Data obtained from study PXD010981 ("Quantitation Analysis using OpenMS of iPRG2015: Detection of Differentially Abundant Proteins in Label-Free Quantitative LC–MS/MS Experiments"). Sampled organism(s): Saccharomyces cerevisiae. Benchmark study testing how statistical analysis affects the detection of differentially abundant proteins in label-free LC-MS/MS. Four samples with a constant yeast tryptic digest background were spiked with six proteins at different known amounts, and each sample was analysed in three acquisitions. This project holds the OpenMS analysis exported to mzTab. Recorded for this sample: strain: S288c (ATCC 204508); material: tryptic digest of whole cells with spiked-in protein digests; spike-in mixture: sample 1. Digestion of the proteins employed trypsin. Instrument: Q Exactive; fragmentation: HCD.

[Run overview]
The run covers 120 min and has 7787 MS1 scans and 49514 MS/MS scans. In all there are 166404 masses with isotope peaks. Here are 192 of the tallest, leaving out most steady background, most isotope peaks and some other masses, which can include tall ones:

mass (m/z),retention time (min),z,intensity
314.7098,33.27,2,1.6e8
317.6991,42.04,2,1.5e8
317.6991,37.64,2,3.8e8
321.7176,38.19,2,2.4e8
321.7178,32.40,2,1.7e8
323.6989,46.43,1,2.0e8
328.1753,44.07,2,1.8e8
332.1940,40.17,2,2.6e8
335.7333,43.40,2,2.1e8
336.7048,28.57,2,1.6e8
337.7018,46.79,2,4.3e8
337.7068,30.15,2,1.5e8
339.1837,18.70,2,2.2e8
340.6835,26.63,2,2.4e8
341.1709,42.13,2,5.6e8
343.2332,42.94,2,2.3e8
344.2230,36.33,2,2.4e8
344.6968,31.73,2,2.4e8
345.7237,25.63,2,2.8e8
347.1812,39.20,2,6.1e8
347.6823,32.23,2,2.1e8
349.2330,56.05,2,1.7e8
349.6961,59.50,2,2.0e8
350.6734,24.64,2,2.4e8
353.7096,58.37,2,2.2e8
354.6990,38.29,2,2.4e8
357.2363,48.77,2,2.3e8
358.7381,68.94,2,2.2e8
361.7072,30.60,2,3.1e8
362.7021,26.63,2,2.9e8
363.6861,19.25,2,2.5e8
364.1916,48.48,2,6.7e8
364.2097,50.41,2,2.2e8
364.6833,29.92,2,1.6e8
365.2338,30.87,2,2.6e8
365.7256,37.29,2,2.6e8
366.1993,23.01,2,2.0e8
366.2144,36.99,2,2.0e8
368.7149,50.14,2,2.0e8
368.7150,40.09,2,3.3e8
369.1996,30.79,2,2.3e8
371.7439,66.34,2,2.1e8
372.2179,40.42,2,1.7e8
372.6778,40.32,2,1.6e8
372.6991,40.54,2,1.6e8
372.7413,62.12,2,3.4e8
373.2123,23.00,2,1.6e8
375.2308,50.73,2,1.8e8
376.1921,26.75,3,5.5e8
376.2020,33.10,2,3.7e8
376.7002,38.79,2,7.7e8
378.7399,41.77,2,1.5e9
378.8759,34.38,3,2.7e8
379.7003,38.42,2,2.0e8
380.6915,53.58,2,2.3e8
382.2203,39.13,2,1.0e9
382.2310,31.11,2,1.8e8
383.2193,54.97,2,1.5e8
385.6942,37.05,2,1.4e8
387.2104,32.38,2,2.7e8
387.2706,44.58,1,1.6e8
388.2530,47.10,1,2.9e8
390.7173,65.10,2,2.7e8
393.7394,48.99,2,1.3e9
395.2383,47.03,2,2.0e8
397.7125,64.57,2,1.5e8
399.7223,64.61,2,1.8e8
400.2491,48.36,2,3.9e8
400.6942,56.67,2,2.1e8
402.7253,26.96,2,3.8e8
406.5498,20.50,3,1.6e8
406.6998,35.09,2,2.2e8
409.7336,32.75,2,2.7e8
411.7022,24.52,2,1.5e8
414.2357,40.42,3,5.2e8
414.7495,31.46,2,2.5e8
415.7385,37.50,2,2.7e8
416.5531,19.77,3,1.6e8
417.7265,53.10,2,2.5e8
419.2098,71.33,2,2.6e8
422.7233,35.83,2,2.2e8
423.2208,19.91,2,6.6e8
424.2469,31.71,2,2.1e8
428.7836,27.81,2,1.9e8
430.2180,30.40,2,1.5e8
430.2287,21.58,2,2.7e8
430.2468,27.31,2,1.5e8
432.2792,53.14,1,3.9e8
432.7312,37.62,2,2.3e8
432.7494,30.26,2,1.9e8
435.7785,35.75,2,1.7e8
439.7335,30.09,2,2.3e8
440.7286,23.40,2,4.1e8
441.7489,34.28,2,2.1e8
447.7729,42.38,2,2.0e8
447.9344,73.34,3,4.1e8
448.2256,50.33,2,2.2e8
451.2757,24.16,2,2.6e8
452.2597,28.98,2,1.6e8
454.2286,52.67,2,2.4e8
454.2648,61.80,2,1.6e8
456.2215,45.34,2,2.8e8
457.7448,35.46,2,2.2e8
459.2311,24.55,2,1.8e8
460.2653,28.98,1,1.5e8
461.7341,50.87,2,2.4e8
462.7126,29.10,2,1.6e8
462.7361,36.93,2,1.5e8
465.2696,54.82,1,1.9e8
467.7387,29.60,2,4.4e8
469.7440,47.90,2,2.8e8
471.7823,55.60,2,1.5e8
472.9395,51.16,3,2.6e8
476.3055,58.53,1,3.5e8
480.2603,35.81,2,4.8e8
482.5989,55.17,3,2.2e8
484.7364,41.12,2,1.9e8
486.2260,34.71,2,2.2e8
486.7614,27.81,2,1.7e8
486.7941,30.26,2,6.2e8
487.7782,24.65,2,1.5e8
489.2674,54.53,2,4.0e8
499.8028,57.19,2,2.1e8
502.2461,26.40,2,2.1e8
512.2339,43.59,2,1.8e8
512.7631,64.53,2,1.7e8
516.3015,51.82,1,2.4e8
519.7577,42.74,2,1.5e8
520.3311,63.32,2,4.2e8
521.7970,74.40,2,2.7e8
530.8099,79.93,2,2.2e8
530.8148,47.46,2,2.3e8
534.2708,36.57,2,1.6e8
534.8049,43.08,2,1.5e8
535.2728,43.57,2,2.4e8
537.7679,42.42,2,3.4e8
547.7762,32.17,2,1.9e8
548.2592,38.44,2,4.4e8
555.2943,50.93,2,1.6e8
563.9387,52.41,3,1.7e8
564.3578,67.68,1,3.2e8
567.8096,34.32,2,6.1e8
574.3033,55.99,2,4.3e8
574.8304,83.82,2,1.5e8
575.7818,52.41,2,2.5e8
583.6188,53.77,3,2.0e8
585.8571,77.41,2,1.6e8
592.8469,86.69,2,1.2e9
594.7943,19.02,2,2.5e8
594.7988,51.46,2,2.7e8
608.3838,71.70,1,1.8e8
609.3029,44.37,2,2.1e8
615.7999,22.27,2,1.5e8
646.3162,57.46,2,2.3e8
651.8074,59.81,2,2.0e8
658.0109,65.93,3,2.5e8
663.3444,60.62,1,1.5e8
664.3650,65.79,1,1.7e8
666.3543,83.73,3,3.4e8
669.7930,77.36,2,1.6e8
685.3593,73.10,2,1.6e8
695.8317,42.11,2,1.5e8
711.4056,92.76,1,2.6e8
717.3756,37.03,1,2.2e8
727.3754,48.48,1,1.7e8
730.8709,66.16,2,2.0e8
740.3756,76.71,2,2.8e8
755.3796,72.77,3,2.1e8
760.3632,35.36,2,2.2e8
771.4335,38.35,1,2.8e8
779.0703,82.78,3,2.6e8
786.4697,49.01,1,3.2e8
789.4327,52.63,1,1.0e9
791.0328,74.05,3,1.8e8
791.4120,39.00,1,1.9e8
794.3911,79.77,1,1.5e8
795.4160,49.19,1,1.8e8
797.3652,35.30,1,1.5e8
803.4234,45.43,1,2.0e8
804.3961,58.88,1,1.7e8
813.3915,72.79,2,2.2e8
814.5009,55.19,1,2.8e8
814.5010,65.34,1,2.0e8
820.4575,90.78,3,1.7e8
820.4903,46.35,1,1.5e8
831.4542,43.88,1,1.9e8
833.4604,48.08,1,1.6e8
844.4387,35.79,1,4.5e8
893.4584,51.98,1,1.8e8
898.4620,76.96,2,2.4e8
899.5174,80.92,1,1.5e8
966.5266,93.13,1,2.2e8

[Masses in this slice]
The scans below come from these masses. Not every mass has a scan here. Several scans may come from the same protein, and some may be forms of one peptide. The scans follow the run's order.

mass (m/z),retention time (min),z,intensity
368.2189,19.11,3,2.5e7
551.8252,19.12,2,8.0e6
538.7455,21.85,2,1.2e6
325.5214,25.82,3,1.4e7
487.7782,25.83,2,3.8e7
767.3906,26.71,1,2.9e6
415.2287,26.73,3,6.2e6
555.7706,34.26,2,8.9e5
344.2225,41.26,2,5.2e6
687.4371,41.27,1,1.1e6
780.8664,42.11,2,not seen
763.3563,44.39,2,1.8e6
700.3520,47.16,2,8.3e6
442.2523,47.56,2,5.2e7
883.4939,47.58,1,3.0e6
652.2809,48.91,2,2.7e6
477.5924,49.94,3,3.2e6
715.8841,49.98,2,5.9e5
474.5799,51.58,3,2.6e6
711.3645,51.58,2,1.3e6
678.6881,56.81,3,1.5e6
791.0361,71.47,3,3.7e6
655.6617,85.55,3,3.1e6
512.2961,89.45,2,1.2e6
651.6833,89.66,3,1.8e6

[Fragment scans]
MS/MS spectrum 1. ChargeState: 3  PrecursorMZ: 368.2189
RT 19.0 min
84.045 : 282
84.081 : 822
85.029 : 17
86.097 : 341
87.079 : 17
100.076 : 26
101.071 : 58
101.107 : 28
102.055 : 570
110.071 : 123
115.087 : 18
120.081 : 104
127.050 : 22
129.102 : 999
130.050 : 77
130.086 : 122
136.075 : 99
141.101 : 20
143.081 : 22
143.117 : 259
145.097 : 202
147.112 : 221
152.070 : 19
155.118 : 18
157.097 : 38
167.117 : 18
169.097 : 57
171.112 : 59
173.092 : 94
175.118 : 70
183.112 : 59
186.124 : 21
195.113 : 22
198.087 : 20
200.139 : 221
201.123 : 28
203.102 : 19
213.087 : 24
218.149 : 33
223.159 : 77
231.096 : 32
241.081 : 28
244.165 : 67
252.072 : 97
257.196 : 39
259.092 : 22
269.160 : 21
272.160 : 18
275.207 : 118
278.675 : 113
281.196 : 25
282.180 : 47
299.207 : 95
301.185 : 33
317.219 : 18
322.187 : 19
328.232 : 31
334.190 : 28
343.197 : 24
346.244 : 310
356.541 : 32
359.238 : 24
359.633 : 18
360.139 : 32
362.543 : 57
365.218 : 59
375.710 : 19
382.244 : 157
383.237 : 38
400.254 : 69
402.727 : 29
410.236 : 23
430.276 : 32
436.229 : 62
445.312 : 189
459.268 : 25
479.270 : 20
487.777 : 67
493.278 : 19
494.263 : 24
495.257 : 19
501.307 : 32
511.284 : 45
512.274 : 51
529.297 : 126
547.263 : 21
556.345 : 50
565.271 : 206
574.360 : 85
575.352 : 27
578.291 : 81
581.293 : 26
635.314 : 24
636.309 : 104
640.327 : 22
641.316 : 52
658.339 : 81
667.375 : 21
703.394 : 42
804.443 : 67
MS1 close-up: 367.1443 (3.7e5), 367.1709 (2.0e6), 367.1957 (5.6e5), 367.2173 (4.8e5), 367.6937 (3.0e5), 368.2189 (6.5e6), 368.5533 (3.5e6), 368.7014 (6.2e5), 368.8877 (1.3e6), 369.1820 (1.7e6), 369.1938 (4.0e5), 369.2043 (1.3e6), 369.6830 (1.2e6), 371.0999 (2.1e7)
Fragment matches: y1 (147.112); y2 (275.207); y3 (346.244); y4 (445.312); y4++ (223.159); y5 (574.360); y6 (703.394); y7 (804.443); y7++ (402.727); y8++ (459.268); y9++ (487.777); b2 (186.124); b3 (299.207); b4 (400.254); b5 (529.297); b6 (658.339); y1-H2O (129.102); y1-NH3 (130.086); y2-H2O (257.196); y3-H2O (328.232); y5-H2O (556.345); y5-H2O++ (278.675); y6-H2O++ (343.197); b2-NH3 (169.097); b3-H2O (281.196); b3-NH3 (282.180); b3-H2O++ (141.101); b4-H2O (382.244); b5-H2O (511.284); b5-NH3 (512.274); b6-H2O (640.327); b6-NH3 (641.316); a1 (101.107); parent-NH3+++ (362.543); internal GIT (272.160); internal TEE (360.139); immonium E-H2O (84.045); immonium K-NH3 (84.081); immonium L/I (86.097); immonium E (102.055)
Best hit: KGITEEVAKK
Match confidence: 99%
Alternative assignments: -
Protein: Large ribosomal subunit protein eL24A (RPL24A, P04449) (or a close relative)

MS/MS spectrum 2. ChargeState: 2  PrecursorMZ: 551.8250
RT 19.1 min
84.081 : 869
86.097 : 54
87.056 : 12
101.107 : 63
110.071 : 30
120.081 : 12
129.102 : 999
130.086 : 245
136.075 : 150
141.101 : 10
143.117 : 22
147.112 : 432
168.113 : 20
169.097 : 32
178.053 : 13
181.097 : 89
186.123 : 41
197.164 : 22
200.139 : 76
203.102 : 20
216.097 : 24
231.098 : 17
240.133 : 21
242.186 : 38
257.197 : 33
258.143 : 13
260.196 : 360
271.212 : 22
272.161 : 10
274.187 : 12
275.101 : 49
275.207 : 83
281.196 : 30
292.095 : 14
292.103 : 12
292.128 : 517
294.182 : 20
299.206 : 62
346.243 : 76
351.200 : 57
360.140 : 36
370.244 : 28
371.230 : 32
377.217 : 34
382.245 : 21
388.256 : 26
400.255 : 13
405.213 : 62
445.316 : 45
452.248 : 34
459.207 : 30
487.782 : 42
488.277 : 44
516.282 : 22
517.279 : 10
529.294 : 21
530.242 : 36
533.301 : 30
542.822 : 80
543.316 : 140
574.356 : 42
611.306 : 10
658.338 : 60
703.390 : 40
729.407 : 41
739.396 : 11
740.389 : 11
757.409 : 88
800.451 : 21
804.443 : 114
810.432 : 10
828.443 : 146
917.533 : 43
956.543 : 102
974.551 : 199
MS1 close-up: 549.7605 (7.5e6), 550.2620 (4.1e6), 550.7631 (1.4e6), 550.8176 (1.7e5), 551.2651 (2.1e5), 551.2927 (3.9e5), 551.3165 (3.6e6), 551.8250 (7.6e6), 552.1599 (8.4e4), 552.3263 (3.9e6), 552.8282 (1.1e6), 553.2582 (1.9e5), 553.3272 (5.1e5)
Same neutral mass as scan 1, at another charge and at about the same time. Recurring here: that scan's y1, y2, y3, y4, y5, y6, y7 and y9++.
Fragment matches: y1 (147.112); y2 (275.207); y3 (346.243); y4 (445.316); y5 (574.356); y6 (703.390); y7 (804.443); y8 (917.533); y9 (974.551); y9++ (487.782); b2 (186.123); b3 (299.206); b4 (400.255); b5 (529.294); b6 (658.338); b7 (757.409); b8 (828.443); b9 (956.543); y1-H2O (129.102); y1-NH3 (130.086); y2-H2O (257.197); b2-H2O (168.113); b2-NH3 (169.097); b3-H2O (281.196); b4-H2O (382.245); b7-H2O (739.396); b7-NH3 (740.389); b8-H2O (810.432); a1 (101.107); a3 (271.212); a7 (729.407); a8 (800.451); parent-H2O++ (542.822); parent-NH3++ (543.316); internal GIT (272.161); internal TEE (360.140); internal TEEV (459.207); immonium K-NH3 (84.081); immonium L/I (86.097)
Best hit: KGITEEVAKK
Match confidence: 99%
Alternative assignments: -
Protein: Large ribosomal subunit protein eL24A (RPL24A, P04449) (or a close relative)

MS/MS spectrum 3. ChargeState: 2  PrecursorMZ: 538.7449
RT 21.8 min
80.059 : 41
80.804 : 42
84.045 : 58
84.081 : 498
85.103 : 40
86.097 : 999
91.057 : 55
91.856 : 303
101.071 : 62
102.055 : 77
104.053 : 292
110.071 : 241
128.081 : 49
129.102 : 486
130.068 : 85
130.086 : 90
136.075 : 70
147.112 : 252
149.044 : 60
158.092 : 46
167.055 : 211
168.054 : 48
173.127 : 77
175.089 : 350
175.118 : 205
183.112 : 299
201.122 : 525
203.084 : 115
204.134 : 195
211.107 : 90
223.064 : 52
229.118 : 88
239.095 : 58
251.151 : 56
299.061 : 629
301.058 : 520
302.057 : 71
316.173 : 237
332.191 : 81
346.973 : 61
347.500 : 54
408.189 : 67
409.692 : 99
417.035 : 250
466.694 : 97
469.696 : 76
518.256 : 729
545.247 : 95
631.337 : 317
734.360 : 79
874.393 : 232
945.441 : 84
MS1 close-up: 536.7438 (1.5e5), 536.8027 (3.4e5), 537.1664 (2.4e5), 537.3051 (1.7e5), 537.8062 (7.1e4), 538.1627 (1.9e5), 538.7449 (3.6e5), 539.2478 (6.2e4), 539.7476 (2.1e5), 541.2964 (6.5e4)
Fragment matches: y1 (147.112); y3 (408.189); y4 (545.247); y8 (945.441); b2 (203.084); y1-H2O (129.102); y1-NH3 (130.086); a2 (175.089); immonium E-H2O (84.045); immonium K-NH3 (84.081); immonium L/I (86.097); immonium E (102.055); immonium M (104.053); immonium H (110.071)
Best hit: MASLEHC(cam)TK
Match confidence: 99%
Alternative assignments: -
Protein: Probable metalloprotease ARX1 (ARX1, Q03862)

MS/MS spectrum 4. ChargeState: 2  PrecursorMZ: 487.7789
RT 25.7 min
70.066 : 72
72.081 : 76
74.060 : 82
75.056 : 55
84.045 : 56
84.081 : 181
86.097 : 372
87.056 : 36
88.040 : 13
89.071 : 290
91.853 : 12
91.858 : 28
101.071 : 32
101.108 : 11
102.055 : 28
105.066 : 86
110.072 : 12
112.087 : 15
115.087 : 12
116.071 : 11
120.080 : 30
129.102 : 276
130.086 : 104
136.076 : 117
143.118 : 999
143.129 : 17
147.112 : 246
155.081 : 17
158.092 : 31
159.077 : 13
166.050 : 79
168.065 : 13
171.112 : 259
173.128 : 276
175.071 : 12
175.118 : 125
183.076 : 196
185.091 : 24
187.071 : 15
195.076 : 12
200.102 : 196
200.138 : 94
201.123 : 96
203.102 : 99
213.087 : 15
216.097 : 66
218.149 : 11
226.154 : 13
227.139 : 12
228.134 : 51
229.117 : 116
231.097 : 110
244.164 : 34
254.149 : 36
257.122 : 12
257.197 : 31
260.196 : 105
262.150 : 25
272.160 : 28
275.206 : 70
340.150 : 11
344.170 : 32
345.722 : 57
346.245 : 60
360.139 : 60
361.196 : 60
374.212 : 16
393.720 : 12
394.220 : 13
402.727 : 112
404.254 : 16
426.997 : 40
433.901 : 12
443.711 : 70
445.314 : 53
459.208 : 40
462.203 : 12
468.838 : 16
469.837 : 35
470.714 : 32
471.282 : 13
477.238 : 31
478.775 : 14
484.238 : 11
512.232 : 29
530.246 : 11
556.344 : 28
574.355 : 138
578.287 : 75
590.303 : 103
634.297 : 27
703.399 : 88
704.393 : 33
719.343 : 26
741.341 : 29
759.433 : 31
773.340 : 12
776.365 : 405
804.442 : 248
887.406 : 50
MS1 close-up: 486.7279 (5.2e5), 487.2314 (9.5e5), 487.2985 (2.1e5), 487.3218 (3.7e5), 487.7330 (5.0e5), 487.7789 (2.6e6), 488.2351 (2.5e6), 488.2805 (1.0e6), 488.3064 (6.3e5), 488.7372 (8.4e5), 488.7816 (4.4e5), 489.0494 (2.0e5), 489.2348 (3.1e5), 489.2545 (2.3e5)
Relative to scan 1, this peptide measures about 128.09 Da lighter. The peaks in common include scan 1's y1, y2, y3, y4, y5, y6, y7 and y7++. Shifted by that mass: scan 1's b3 to 171.112 (b2 here), b4 to 272.160 (b3 here), b6 to 530.246 (b5 here).
Fragment matches: y1 (147.112); y2 (275.206); y3 (346.245); y4 (445.314); y5 (574.355); y6 (703.399); y7 (804.442); y7++ (402.727); b2 (171.112); b3 (272.160); b5 (530.246); y1-H2O (129.102); y1-NH3 (130.086); y2-H2O (257.197); y5-H2O (556.344); y7-H2O++ (393.720); b3-H2O (254.149); b5-H2O (512.232); a2 (143.118); a3 (244.164); parent-H2O++ (478.775); internal TEE (360.139); internal TEEV (459.208); immonium V (72.081); immonium T (74.060); immonium E-H2O (84.045); immonium K-NH3 (84.081); immonium L/I (86.097); immonium K (101.108); immonium E (102.055)
Best hit: GITEEVAKK
Match confidence: 99%
Alternative assignments: -
Protein: Large ribosomal subunit protein eL24A (RPL24A, P04449) (or a close relative)

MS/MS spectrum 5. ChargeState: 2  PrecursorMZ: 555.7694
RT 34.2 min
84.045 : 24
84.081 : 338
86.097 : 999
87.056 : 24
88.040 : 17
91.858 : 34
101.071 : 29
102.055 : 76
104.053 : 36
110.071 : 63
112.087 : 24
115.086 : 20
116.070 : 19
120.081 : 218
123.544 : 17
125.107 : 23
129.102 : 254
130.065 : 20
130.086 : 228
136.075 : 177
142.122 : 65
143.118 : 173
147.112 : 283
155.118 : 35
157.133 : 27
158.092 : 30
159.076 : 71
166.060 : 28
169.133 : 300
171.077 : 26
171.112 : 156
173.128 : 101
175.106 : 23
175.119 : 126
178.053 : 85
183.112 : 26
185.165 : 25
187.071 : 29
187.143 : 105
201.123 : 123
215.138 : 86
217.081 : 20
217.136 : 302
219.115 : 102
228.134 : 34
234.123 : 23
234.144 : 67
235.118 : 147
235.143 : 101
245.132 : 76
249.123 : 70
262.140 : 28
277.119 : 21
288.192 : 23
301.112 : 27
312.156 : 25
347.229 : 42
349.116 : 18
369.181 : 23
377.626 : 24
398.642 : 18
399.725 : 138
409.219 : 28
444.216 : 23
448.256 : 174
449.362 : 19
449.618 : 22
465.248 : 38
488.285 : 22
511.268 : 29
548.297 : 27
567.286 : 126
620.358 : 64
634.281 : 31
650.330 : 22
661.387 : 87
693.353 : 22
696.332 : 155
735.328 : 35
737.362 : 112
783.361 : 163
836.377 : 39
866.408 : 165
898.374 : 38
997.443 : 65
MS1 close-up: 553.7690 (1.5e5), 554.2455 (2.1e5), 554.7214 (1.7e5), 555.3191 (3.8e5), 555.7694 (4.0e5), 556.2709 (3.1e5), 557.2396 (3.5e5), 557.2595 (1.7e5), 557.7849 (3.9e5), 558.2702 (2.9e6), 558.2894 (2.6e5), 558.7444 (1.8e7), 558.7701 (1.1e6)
Fragment matches: y1 (147.112); y2 (234.144); y3 (347.229); y6 (650.330); y7 (737.362); y7++ (369.181); y8 (866.408); y9 (997.443); b2 (245.132); y1-H2O (129.102); y1-NH3 (130.086); a2 (217.136); immonium E-H2O (84.045); immonium K-NH3 (84.081); immonium L/I (86.097); immonium E (102.055); immonium M (104.053)
Best hit: IMESSSELSK
Match confidence: 99%
Alternative assignments: -
Protein: Protein CAF40 (CAF40, P53829)

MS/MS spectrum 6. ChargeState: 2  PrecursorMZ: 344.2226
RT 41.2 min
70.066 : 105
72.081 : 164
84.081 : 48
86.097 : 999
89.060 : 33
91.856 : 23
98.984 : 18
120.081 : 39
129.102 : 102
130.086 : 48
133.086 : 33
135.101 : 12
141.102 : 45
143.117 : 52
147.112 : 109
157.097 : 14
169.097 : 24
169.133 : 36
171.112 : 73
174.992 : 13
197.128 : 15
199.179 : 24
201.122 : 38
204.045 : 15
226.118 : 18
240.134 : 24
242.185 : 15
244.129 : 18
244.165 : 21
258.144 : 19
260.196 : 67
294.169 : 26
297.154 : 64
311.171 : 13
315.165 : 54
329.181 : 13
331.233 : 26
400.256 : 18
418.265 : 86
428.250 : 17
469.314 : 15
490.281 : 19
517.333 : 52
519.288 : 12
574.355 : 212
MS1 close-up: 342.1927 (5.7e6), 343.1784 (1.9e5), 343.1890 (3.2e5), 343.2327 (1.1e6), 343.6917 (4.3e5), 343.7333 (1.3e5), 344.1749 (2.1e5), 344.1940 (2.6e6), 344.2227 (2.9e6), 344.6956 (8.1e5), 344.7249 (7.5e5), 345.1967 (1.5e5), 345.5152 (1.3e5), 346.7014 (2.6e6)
Fragment matches: y1 (147.112); y2 (260.196); y3 (331.233); y4 (418.265); y5 (517.333); y6 (574.355); b2 (171.112); b5 (428.250); y1-H2O (129.102); y1-NH3 (130.086); y4-H2O (400.256); y4-NH3++ (201.122); a2 (143.117); a3 (242.185); internal GV (157.097); internal GVS-H2O (226.118); internal VSA-H2O (240.134); internal GVS (244.129); internal VSA (258.144); internal GVSA (315.165); immonium V (72.081); immonium K-NH3 (84.081); immonium L/I (86.097)
Best hit: LGVSAIK
Match confidence: 99%
Alternative assignments: -
Protein: Probable metalloprotease ARX1 (ARX1, Q03862)

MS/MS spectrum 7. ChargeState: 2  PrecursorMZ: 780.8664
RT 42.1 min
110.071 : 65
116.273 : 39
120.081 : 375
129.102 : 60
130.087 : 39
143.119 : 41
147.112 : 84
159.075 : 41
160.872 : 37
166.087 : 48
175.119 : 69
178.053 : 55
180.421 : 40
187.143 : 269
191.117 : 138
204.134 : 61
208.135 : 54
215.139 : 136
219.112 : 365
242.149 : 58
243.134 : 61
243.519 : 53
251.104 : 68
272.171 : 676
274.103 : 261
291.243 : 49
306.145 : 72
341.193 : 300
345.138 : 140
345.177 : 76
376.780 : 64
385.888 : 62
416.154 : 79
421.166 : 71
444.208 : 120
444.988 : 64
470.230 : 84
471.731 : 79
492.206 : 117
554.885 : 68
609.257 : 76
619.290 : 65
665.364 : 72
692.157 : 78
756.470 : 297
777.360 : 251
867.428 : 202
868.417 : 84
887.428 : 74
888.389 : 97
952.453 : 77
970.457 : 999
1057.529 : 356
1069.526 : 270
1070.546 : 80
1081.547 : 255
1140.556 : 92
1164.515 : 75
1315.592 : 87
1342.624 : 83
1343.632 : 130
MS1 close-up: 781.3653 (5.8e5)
Fragment matches: y1 (147.112); y2 (204.134); y3 (341.193); y4 (470.230); y9 (970.457); y10 (1069.526); y11 (1140.556); y13 (1342.624); b2 (219.112); b3 (306.145); b4 (421.166); b5 (492.206); y1-H2O (129.102); y1-NH3 (130.087); y9-H2O (952.453); y12-H2O++ (619.290); a2 (191.117); internal ASD (274.103); internal ASDA (345.138); internal NDTL (444.208); immonium H (110.071); immonium F (120.081); y13 iso1 (1343.632)
Best hit: FASDAVGNDTLEHGK
Match confidence: 99%
Alternative assignments: -
Protein: NAD-specific glutamate dehydrogenase (GDH2, P33327)

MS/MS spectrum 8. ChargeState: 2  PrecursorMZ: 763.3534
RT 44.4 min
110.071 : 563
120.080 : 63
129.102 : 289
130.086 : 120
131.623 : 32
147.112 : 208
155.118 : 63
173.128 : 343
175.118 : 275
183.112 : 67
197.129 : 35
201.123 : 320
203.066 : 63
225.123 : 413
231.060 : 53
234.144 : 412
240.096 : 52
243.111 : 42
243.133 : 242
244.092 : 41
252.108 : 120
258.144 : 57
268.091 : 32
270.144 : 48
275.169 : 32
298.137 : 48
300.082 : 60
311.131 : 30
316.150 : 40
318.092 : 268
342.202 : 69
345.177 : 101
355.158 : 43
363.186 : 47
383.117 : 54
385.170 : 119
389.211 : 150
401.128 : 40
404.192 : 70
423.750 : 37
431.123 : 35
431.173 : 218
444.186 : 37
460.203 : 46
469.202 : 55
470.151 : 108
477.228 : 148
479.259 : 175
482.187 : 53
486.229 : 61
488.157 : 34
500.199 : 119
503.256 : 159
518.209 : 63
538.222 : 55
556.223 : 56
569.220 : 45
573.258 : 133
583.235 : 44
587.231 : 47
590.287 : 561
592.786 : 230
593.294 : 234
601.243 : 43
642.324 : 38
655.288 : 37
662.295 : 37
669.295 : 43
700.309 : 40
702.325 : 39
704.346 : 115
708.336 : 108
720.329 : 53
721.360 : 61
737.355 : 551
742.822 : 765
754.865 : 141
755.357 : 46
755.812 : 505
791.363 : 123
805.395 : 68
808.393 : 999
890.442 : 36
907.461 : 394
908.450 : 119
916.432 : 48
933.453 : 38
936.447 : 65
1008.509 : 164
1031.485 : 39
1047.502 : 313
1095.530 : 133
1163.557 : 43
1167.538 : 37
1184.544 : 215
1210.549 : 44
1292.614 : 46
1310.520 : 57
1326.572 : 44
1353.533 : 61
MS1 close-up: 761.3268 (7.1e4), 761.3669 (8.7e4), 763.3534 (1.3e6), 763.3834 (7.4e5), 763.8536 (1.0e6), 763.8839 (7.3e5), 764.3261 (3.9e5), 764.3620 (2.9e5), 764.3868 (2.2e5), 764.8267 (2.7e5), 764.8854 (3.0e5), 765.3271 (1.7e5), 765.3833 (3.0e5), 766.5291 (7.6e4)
Fragment matches: y1 (147.112); y2 (275.169); y3 (389.211); y4 (503.256); y5 (590.287); y6 (737.355); y7 (808.393); y8 (907.461); y9 (1008.509); y10 (1095.530); b2 (201.123); b3 (316.150); b4 (431.173); b5 (518.209); y1-H2O (129.102); y1-NH3 (130.086); y2-NH3 (258.144); y4-NH3 (486.229); y5-NH3 (573.258); y6-NH3 (720.329); y7-NH3 (791.363); y8-NH3 (890.442); b2-H2O (183.112); b3-H2O (298.137); b5-H2O (500.199); b6-H2O (601.243); b7-H2O (700.309); a2 (173.128); internal SDD-H2O (300.082); internal SDD (318.092); internal SNNQ (444.186); immonium F (120.080)
Best hit: LSDDSTVAFSNNQK
Match confidence: 90%
Alternative assignments: -
Protein: Large ribosomal subunit protein mL46 (MRPL17, P36528)

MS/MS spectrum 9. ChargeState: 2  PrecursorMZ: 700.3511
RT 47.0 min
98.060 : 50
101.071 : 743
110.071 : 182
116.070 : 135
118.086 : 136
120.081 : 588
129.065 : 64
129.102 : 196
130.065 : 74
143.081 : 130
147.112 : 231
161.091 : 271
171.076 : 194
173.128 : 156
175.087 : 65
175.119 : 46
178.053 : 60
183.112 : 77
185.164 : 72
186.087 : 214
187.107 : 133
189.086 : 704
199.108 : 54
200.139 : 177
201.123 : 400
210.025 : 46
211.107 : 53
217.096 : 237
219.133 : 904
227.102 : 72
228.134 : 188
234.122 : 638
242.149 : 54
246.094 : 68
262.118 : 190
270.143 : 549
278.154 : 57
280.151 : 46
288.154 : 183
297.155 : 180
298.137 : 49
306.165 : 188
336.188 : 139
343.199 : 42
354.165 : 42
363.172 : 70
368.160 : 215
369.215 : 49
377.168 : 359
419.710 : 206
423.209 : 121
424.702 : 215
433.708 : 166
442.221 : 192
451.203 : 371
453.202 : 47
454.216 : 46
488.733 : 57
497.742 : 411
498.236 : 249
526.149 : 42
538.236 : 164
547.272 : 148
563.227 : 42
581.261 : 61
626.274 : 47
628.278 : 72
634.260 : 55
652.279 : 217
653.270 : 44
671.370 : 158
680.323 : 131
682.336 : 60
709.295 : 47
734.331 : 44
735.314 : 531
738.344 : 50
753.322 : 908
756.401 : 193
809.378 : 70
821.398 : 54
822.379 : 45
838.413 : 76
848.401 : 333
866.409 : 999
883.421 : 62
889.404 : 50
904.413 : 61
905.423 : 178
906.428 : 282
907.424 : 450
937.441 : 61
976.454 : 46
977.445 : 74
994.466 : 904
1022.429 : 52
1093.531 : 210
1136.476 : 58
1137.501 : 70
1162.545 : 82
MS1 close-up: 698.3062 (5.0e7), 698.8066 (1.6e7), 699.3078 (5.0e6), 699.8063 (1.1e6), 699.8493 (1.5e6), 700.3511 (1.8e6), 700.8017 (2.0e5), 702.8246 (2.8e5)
Fragment matches: no ion series assigned
Best hit: unknown

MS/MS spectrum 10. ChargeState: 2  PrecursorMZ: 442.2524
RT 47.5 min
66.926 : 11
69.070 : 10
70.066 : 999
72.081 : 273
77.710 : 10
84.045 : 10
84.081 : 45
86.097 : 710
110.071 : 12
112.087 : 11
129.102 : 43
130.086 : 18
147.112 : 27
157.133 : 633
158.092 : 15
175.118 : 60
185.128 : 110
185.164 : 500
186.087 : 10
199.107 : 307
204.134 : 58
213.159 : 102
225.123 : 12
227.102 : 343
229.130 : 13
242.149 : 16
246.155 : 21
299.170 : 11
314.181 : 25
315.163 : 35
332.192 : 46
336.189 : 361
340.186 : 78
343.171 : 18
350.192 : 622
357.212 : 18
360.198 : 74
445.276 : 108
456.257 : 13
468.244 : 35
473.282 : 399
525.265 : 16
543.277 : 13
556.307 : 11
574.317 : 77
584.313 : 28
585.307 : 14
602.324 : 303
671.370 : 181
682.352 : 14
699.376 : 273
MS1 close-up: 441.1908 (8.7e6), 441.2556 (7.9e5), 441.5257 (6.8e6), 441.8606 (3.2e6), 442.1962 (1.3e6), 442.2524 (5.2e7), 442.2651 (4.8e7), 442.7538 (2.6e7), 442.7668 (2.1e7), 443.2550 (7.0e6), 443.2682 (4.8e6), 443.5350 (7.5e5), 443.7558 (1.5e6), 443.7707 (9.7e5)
Fragment matches: y1 (175.118); y2 (246.155); y3 (360.198); y4 (473.282); y5 (602.324); y6 (699.376); y6++ (350.192); b2 (185.128); y1-NH3 (158.092); y2-NH3 (229.130); y3-NH3 (343.171); y4-NH3 (456.257); y5-H2O (584.313); y6-NH3 (682.352); a2 (157.133); internal NA (186.087); internal PE-CO (199.107); internal PE (227.102); internal LNA (299.170); internal IPE (340.186); internal PELNA (525.265); immonium P (70.066); immonium E-H2O (84.045); immonium L/I (86.097); immonium R-NH3 (112.087)
Best hit: AIPELNAR
Match confidence: 99%
Alternative assignments: -
Protein: Guanylate kinase (GUK1, P15454)

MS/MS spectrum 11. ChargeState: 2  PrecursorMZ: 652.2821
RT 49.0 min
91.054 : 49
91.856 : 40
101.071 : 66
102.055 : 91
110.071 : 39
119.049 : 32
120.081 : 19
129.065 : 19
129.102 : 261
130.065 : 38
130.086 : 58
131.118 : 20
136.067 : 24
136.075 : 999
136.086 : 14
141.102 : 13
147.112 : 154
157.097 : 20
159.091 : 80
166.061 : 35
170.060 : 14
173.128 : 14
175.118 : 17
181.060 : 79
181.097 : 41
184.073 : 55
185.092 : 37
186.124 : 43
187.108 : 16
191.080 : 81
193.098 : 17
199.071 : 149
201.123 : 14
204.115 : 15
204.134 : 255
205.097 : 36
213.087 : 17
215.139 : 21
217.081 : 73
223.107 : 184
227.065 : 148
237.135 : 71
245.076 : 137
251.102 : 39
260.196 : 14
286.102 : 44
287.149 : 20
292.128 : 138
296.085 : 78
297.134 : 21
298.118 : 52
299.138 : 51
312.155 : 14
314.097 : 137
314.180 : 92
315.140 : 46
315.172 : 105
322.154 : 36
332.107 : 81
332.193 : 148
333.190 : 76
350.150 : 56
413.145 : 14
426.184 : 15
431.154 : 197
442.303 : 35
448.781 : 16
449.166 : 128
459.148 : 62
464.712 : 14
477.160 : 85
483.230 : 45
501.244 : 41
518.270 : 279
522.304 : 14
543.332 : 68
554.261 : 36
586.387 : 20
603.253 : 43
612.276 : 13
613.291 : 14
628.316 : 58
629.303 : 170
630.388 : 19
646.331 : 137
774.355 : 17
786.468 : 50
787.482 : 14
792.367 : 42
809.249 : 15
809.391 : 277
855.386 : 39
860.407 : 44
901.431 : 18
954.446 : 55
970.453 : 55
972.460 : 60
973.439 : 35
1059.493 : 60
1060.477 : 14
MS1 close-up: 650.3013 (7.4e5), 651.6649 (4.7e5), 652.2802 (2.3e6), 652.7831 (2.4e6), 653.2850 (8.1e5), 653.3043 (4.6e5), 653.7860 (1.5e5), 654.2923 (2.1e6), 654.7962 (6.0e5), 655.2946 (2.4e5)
Fragment matches: y1 (147.112); y2 (204.134); y3 (332.193); y4 (518.270); y5 (646.331); y6 (809.391); y7 (972.460); y8 (1059.493); b2 (245.076); b3 (332.107); y1-H2O (129.102); y1-NH3 (130.086); y2-H2O (186.124); y2-NH3 (187.108); y3-H2O (314.180); y4-NH3 (501.244); y5-NH3 (629.303); y6-NH3 (792.367); b2-H2O (227.065); b3-H2O (314.097); b4-H2O (477.160); a1 (102.055); a2 (217.081); internal SY-CO (223.107); internal SY (251.102); internal YQ (292.128); immonium Q (101.071); immonium Y (136.075); immonium W (159.091)
Best hit: EDSYYQWQGK
Match confidence: 99%
Alternative assignments: -
Protein: Probable secreted beta-glucosidase UTH1 (UTH1, P36135)

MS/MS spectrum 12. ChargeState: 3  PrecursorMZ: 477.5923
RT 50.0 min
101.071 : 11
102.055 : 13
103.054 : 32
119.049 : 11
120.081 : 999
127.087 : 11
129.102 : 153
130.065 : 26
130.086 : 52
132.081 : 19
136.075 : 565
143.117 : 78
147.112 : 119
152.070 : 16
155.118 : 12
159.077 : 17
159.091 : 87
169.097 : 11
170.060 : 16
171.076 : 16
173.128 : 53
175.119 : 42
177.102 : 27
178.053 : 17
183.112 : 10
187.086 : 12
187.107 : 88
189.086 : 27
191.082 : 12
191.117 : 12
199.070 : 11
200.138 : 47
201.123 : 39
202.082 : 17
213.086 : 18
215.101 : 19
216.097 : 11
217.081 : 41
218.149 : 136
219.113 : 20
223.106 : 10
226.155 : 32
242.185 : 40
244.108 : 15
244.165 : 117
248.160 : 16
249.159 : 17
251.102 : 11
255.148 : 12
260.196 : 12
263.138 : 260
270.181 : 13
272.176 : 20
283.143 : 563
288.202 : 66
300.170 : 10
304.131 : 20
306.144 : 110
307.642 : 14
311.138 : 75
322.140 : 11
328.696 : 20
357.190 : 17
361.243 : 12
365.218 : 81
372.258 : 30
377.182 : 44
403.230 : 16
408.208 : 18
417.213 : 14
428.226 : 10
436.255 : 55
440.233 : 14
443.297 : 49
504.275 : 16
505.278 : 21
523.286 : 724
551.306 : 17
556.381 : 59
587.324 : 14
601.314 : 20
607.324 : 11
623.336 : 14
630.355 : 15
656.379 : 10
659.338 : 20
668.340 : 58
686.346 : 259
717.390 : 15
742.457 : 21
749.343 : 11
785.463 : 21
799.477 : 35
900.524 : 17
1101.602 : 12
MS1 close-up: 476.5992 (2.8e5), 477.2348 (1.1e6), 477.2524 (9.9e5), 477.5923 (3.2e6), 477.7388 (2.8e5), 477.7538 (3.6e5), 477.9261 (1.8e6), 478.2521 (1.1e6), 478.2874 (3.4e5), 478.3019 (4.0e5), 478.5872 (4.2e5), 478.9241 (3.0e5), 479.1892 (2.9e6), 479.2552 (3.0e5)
Fragment matches: y1 (147.112); y2 (244.165); y3 (372.258); y4 (443.297); y5 (556.381); y6 (742.457); y7 (799.477); y8 (900.524); y10 (1101.602); y10++ (551.306); y12++ (659.338); b2 (201.123); y1-H2O (129.102); y1-NH3 (130.086); y2-H2O (226.155); y5-NH3++ (270.181); b2-H2O (183.112); a2 (173.128); immonium E (102.055); immonium W (159.091)
Best hit: LSESNTGWLAKPK
Match confidence: 90%
Alternative assignments: -
Protein: COPII coat assembly protein SEC16 (SEC16, P48415)

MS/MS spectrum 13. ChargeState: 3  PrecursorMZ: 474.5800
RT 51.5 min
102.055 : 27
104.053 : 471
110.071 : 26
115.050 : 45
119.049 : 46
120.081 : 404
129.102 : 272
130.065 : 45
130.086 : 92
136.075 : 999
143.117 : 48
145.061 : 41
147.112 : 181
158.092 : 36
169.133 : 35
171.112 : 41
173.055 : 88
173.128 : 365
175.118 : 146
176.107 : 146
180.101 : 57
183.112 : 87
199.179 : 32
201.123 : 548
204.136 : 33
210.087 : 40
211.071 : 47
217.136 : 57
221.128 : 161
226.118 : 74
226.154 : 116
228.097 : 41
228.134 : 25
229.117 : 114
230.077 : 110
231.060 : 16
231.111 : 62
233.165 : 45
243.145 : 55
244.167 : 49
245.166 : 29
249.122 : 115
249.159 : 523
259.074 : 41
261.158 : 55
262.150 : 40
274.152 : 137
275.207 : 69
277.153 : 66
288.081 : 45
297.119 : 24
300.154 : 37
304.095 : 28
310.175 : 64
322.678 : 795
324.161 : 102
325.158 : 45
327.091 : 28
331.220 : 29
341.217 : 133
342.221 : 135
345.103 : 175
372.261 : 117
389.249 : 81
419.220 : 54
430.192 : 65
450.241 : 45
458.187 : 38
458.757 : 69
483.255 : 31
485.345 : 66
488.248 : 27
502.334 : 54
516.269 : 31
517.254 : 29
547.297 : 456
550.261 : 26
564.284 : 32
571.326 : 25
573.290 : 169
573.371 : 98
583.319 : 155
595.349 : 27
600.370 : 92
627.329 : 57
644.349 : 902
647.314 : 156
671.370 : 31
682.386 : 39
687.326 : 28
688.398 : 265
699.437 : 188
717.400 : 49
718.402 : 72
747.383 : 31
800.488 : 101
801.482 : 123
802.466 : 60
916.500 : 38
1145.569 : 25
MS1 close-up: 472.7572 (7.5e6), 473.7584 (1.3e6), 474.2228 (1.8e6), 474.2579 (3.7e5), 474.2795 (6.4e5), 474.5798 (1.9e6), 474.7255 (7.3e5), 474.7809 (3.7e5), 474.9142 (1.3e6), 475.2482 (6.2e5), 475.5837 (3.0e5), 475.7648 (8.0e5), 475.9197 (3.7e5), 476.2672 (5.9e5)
Fragment matches: y1 (147.112); y2 (275.207); y3 (389.249); y4 (502.334); y5 (573.371); y6 (688.398); y7 (801.482); y8 (916.500); y8++ (458.757); y9++ (516.269); y11 (1145.569); y11++ (573.290); b2 (277.153); y1-H2O (129.102); y1-NH3 (130.086); y6-NH3 (671.370); y8-NH3++ (450.241); y11-H2O++ (564.284); a2 (249.159); internal IGG (228.134); internal GGD (230.077); internal GDD (288.081); internal IDA (300.154); internal GGDD (345.103); immonium Y (136.075)
Best hit: YIGGDDIDALNKK
Match confidence: 99%
Alternative assignments: -
Protein: COPII coat assembly protein SEC16 (SEC16, P48415)

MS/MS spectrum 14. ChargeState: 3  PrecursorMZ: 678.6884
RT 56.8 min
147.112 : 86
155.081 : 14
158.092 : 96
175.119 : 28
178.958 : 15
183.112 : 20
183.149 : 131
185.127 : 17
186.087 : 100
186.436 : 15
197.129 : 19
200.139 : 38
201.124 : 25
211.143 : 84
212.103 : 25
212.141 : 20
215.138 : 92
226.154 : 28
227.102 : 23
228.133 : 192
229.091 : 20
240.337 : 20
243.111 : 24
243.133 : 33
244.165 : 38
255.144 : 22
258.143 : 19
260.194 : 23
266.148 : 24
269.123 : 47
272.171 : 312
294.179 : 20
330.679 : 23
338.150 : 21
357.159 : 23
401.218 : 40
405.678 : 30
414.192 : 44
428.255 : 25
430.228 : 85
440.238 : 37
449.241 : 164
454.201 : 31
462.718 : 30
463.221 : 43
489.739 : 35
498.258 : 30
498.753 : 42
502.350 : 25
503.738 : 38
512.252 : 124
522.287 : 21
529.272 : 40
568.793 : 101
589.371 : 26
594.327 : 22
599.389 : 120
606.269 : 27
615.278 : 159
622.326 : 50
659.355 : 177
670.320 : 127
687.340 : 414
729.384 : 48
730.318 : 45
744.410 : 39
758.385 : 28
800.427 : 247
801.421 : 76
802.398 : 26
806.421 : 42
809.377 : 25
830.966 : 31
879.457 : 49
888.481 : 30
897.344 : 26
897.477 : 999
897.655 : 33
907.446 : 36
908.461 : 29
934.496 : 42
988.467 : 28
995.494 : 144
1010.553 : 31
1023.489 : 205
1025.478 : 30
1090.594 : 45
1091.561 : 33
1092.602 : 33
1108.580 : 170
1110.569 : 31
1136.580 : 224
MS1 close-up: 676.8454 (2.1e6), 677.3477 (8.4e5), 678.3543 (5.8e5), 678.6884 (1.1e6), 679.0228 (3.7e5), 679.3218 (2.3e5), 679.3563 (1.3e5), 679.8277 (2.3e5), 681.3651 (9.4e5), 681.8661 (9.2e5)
Fragment matches: y1 (175.119); y2 (272.171); y3 (401.218); y4 (529.272); y6 (687.340); y7 (800.427); y8 (897.477); y8++ (449.241); y9 (1010.553); y15++ (830.966); b7 (730.318); b8++ (414.192); b9++ (462.718); b10 (1023.489); b10++ (512.252); b11 (1136.580); b11++ (568.793); y1-NH3 (158.092); y2-NH3 (255.144); y6-NH3 (670.320); y8-H2O (879.457); y8-H2O++ (440.238); y10-NH3 (1092.602); b8-NH3++ (405.678); b9-NH3++ (454.201); b10-NH3++ (503.738); a10 (995.494); a11 (1108.580); internal IP-CO (183.149); internal PV (197.129); internal IP (211.143); internal EP (227.102); internal NN (229.091); internal PPV (294.179); b9++ iso1 (463.221)
Best hit: GSNNSNRPPVIPLGTQEPR picked at isotope +1
Match confidence: 99%
Alternative assignments: -
Protein: COPII coat assembly protein SEC16 (SEC16, P48415)

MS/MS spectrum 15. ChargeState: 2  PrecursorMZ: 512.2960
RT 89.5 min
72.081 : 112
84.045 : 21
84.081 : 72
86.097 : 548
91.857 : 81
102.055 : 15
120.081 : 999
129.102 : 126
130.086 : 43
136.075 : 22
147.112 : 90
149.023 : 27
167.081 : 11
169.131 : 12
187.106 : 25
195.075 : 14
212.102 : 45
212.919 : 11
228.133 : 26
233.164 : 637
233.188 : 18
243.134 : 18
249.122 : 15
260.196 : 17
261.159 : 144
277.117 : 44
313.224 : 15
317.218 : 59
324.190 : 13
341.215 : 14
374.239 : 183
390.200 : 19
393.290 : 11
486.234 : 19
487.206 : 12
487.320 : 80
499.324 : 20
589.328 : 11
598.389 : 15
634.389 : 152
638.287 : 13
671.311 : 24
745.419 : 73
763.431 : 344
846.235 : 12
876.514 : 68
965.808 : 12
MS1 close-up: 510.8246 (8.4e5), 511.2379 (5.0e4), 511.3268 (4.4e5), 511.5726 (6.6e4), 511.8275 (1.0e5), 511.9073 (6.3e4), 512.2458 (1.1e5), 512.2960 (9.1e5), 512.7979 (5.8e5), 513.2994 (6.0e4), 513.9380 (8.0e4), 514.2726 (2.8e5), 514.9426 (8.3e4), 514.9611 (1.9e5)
Fragment matches: y1 (147.112); y2 (260.196); y3 (317.218); y4 (374.239); y5 (487.320); y6 (634.389); y7 (763.431); y8 (876.514); b2 (261.159); b3 (390.200); y1-H2O (129.102); y1-NH3 (130.086); y7-H2O (745.419); a2 (233.164); internal IGG (228.133); internal LE (243.134); internal EF-CO (249.122); internal EF (277.117); internal IGGL (341.215); immonium E-H2O (84.045); immonium K-NH3 (84.081); immonium L/I (86.097); immonium E (102.055); immonium F (120.081)
Best hit: FLEFIGGLK
Match confidence: 99%
Alternative assignments: -
Protein: NAD-specific glutamate dehydrogenase (GDH2, P33327)

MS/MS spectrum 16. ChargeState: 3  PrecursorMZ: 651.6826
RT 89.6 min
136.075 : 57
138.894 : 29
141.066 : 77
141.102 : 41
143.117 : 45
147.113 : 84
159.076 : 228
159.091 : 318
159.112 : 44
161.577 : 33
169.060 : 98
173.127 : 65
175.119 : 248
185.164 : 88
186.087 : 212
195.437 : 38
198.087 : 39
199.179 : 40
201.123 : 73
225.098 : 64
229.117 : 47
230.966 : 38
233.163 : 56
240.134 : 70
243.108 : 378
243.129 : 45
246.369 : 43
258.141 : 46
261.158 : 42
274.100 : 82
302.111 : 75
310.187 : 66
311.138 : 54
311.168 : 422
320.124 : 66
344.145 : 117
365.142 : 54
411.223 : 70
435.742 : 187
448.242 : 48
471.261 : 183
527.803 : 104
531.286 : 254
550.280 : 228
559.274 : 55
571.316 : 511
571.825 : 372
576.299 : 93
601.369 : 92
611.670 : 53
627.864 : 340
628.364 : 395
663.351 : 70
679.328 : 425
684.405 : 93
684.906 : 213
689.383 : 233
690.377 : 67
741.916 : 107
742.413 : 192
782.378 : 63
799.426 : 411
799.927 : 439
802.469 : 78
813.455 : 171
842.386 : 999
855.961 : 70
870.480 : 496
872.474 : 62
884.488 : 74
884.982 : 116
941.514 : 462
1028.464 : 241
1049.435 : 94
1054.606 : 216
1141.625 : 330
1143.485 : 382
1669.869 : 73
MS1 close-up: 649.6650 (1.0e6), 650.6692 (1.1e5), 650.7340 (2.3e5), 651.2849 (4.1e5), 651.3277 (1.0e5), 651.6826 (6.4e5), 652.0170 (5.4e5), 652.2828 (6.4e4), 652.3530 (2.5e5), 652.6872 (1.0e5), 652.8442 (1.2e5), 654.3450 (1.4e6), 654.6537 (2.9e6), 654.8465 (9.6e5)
Fragment matches: y1 (175.119); y5 (531.286); y8 (813.455); y9 (870.480); y9++ (435.742); y10 (941.514); y10++ (471.261); y11 (1054.606); y11++ (527.803); y12 (1141.625); y12++ (571.316); y13++ (627.864); y14++ (684.405); y15++ (741.916); y16++ (799.426); y17++ (855.961); y18++ (884.488); b2 (186.087); b3 (243.108); b2-NH3 (169.060); b3-H2O (225.098); internal LDD (344.145); y13++ iso1 (628.364); y15++ iso1 (742.413); y16++ iso1 (799.927); y18++ iso1 (884.982)
Best hit: ANGLDDLLSLAGGPKPASTR
Match confidence: 99%
Alternative assignments: -
Protein: COPII coat assembly protein SEC16 (SEC16, P48415)

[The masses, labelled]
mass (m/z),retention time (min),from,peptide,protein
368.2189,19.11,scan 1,KGITEEVAKK,RPL24A (or a close relative)
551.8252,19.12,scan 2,KGITEEVAKK,RPL24A (or a close relative)
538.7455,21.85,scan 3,MASLEHC(cam)TK,ARX1
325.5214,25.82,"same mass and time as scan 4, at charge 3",GITEEVAKK,RPL24A (or a close relative)
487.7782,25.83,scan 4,GITEEVAKK,RPL24A (or a close relative)
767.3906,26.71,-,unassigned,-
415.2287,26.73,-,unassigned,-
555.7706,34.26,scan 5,IMESSSELSK,CAF40
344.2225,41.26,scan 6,LGVSAIK,ARX1
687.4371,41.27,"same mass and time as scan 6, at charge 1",LGVSAIK,ARX1
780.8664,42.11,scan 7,FASDAVGNDTLEHGK,GDH2
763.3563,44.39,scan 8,LSDDSTVAFSNNQK,MRPL17
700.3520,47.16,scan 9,unassigned,-
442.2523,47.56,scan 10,AIPELNAR,GUK1
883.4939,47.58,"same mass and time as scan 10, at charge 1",AIPELNAR,GUK1
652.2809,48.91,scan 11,EDSYYQWQGK,UTH1
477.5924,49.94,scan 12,LSESNTGWLAKPK,SEC16
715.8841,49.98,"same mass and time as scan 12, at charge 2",LSESNTGWLAKPK,SEC16
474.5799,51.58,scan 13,YIGGDDIDALNKK,SEC16
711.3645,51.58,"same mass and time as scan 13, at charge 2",YIGGDDIDALNKK,SEC16
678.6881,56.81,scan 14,GSNNSNRPPVIPLGTQEPR picked at isotope +1,SEC16
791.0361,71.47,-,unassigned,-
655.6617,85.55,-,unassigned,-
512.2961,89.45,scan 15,FLEFIGGLK,GDH2
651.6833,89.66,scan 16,ANGLDDLLSLAGGPKPASTR,SEC16

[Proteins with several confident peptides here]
- Scans 1, 2 and 4: 2 peptides of Large ribosomal subunit protein eL24A (RPL24A, P04449). These scans cover residues 61-70 of its 155 residues. Each could also come from a close relative.
- Scans 3 and 6: 2 peptides of Probable metalloprotease ARX1 (ARX1, Q03862). These scans cover residues 323-331 and 478-484 of its 593 residues.
- Scans 7 and 15: 2 peptides of NAD-specific glutamate dehydrogenase (GDH2, P33327). These scans cover residues 148-162 and 1077-1085 of its 1092 residues.
- Scans 12, 13, 14 and 16: 4 peptides of COPII coat assembly protein SEC16 (SEC16, P48415). These scans cover residues 677-695, 1389-1401, 1416-1428 and 2159-2178 of its 2195 residues.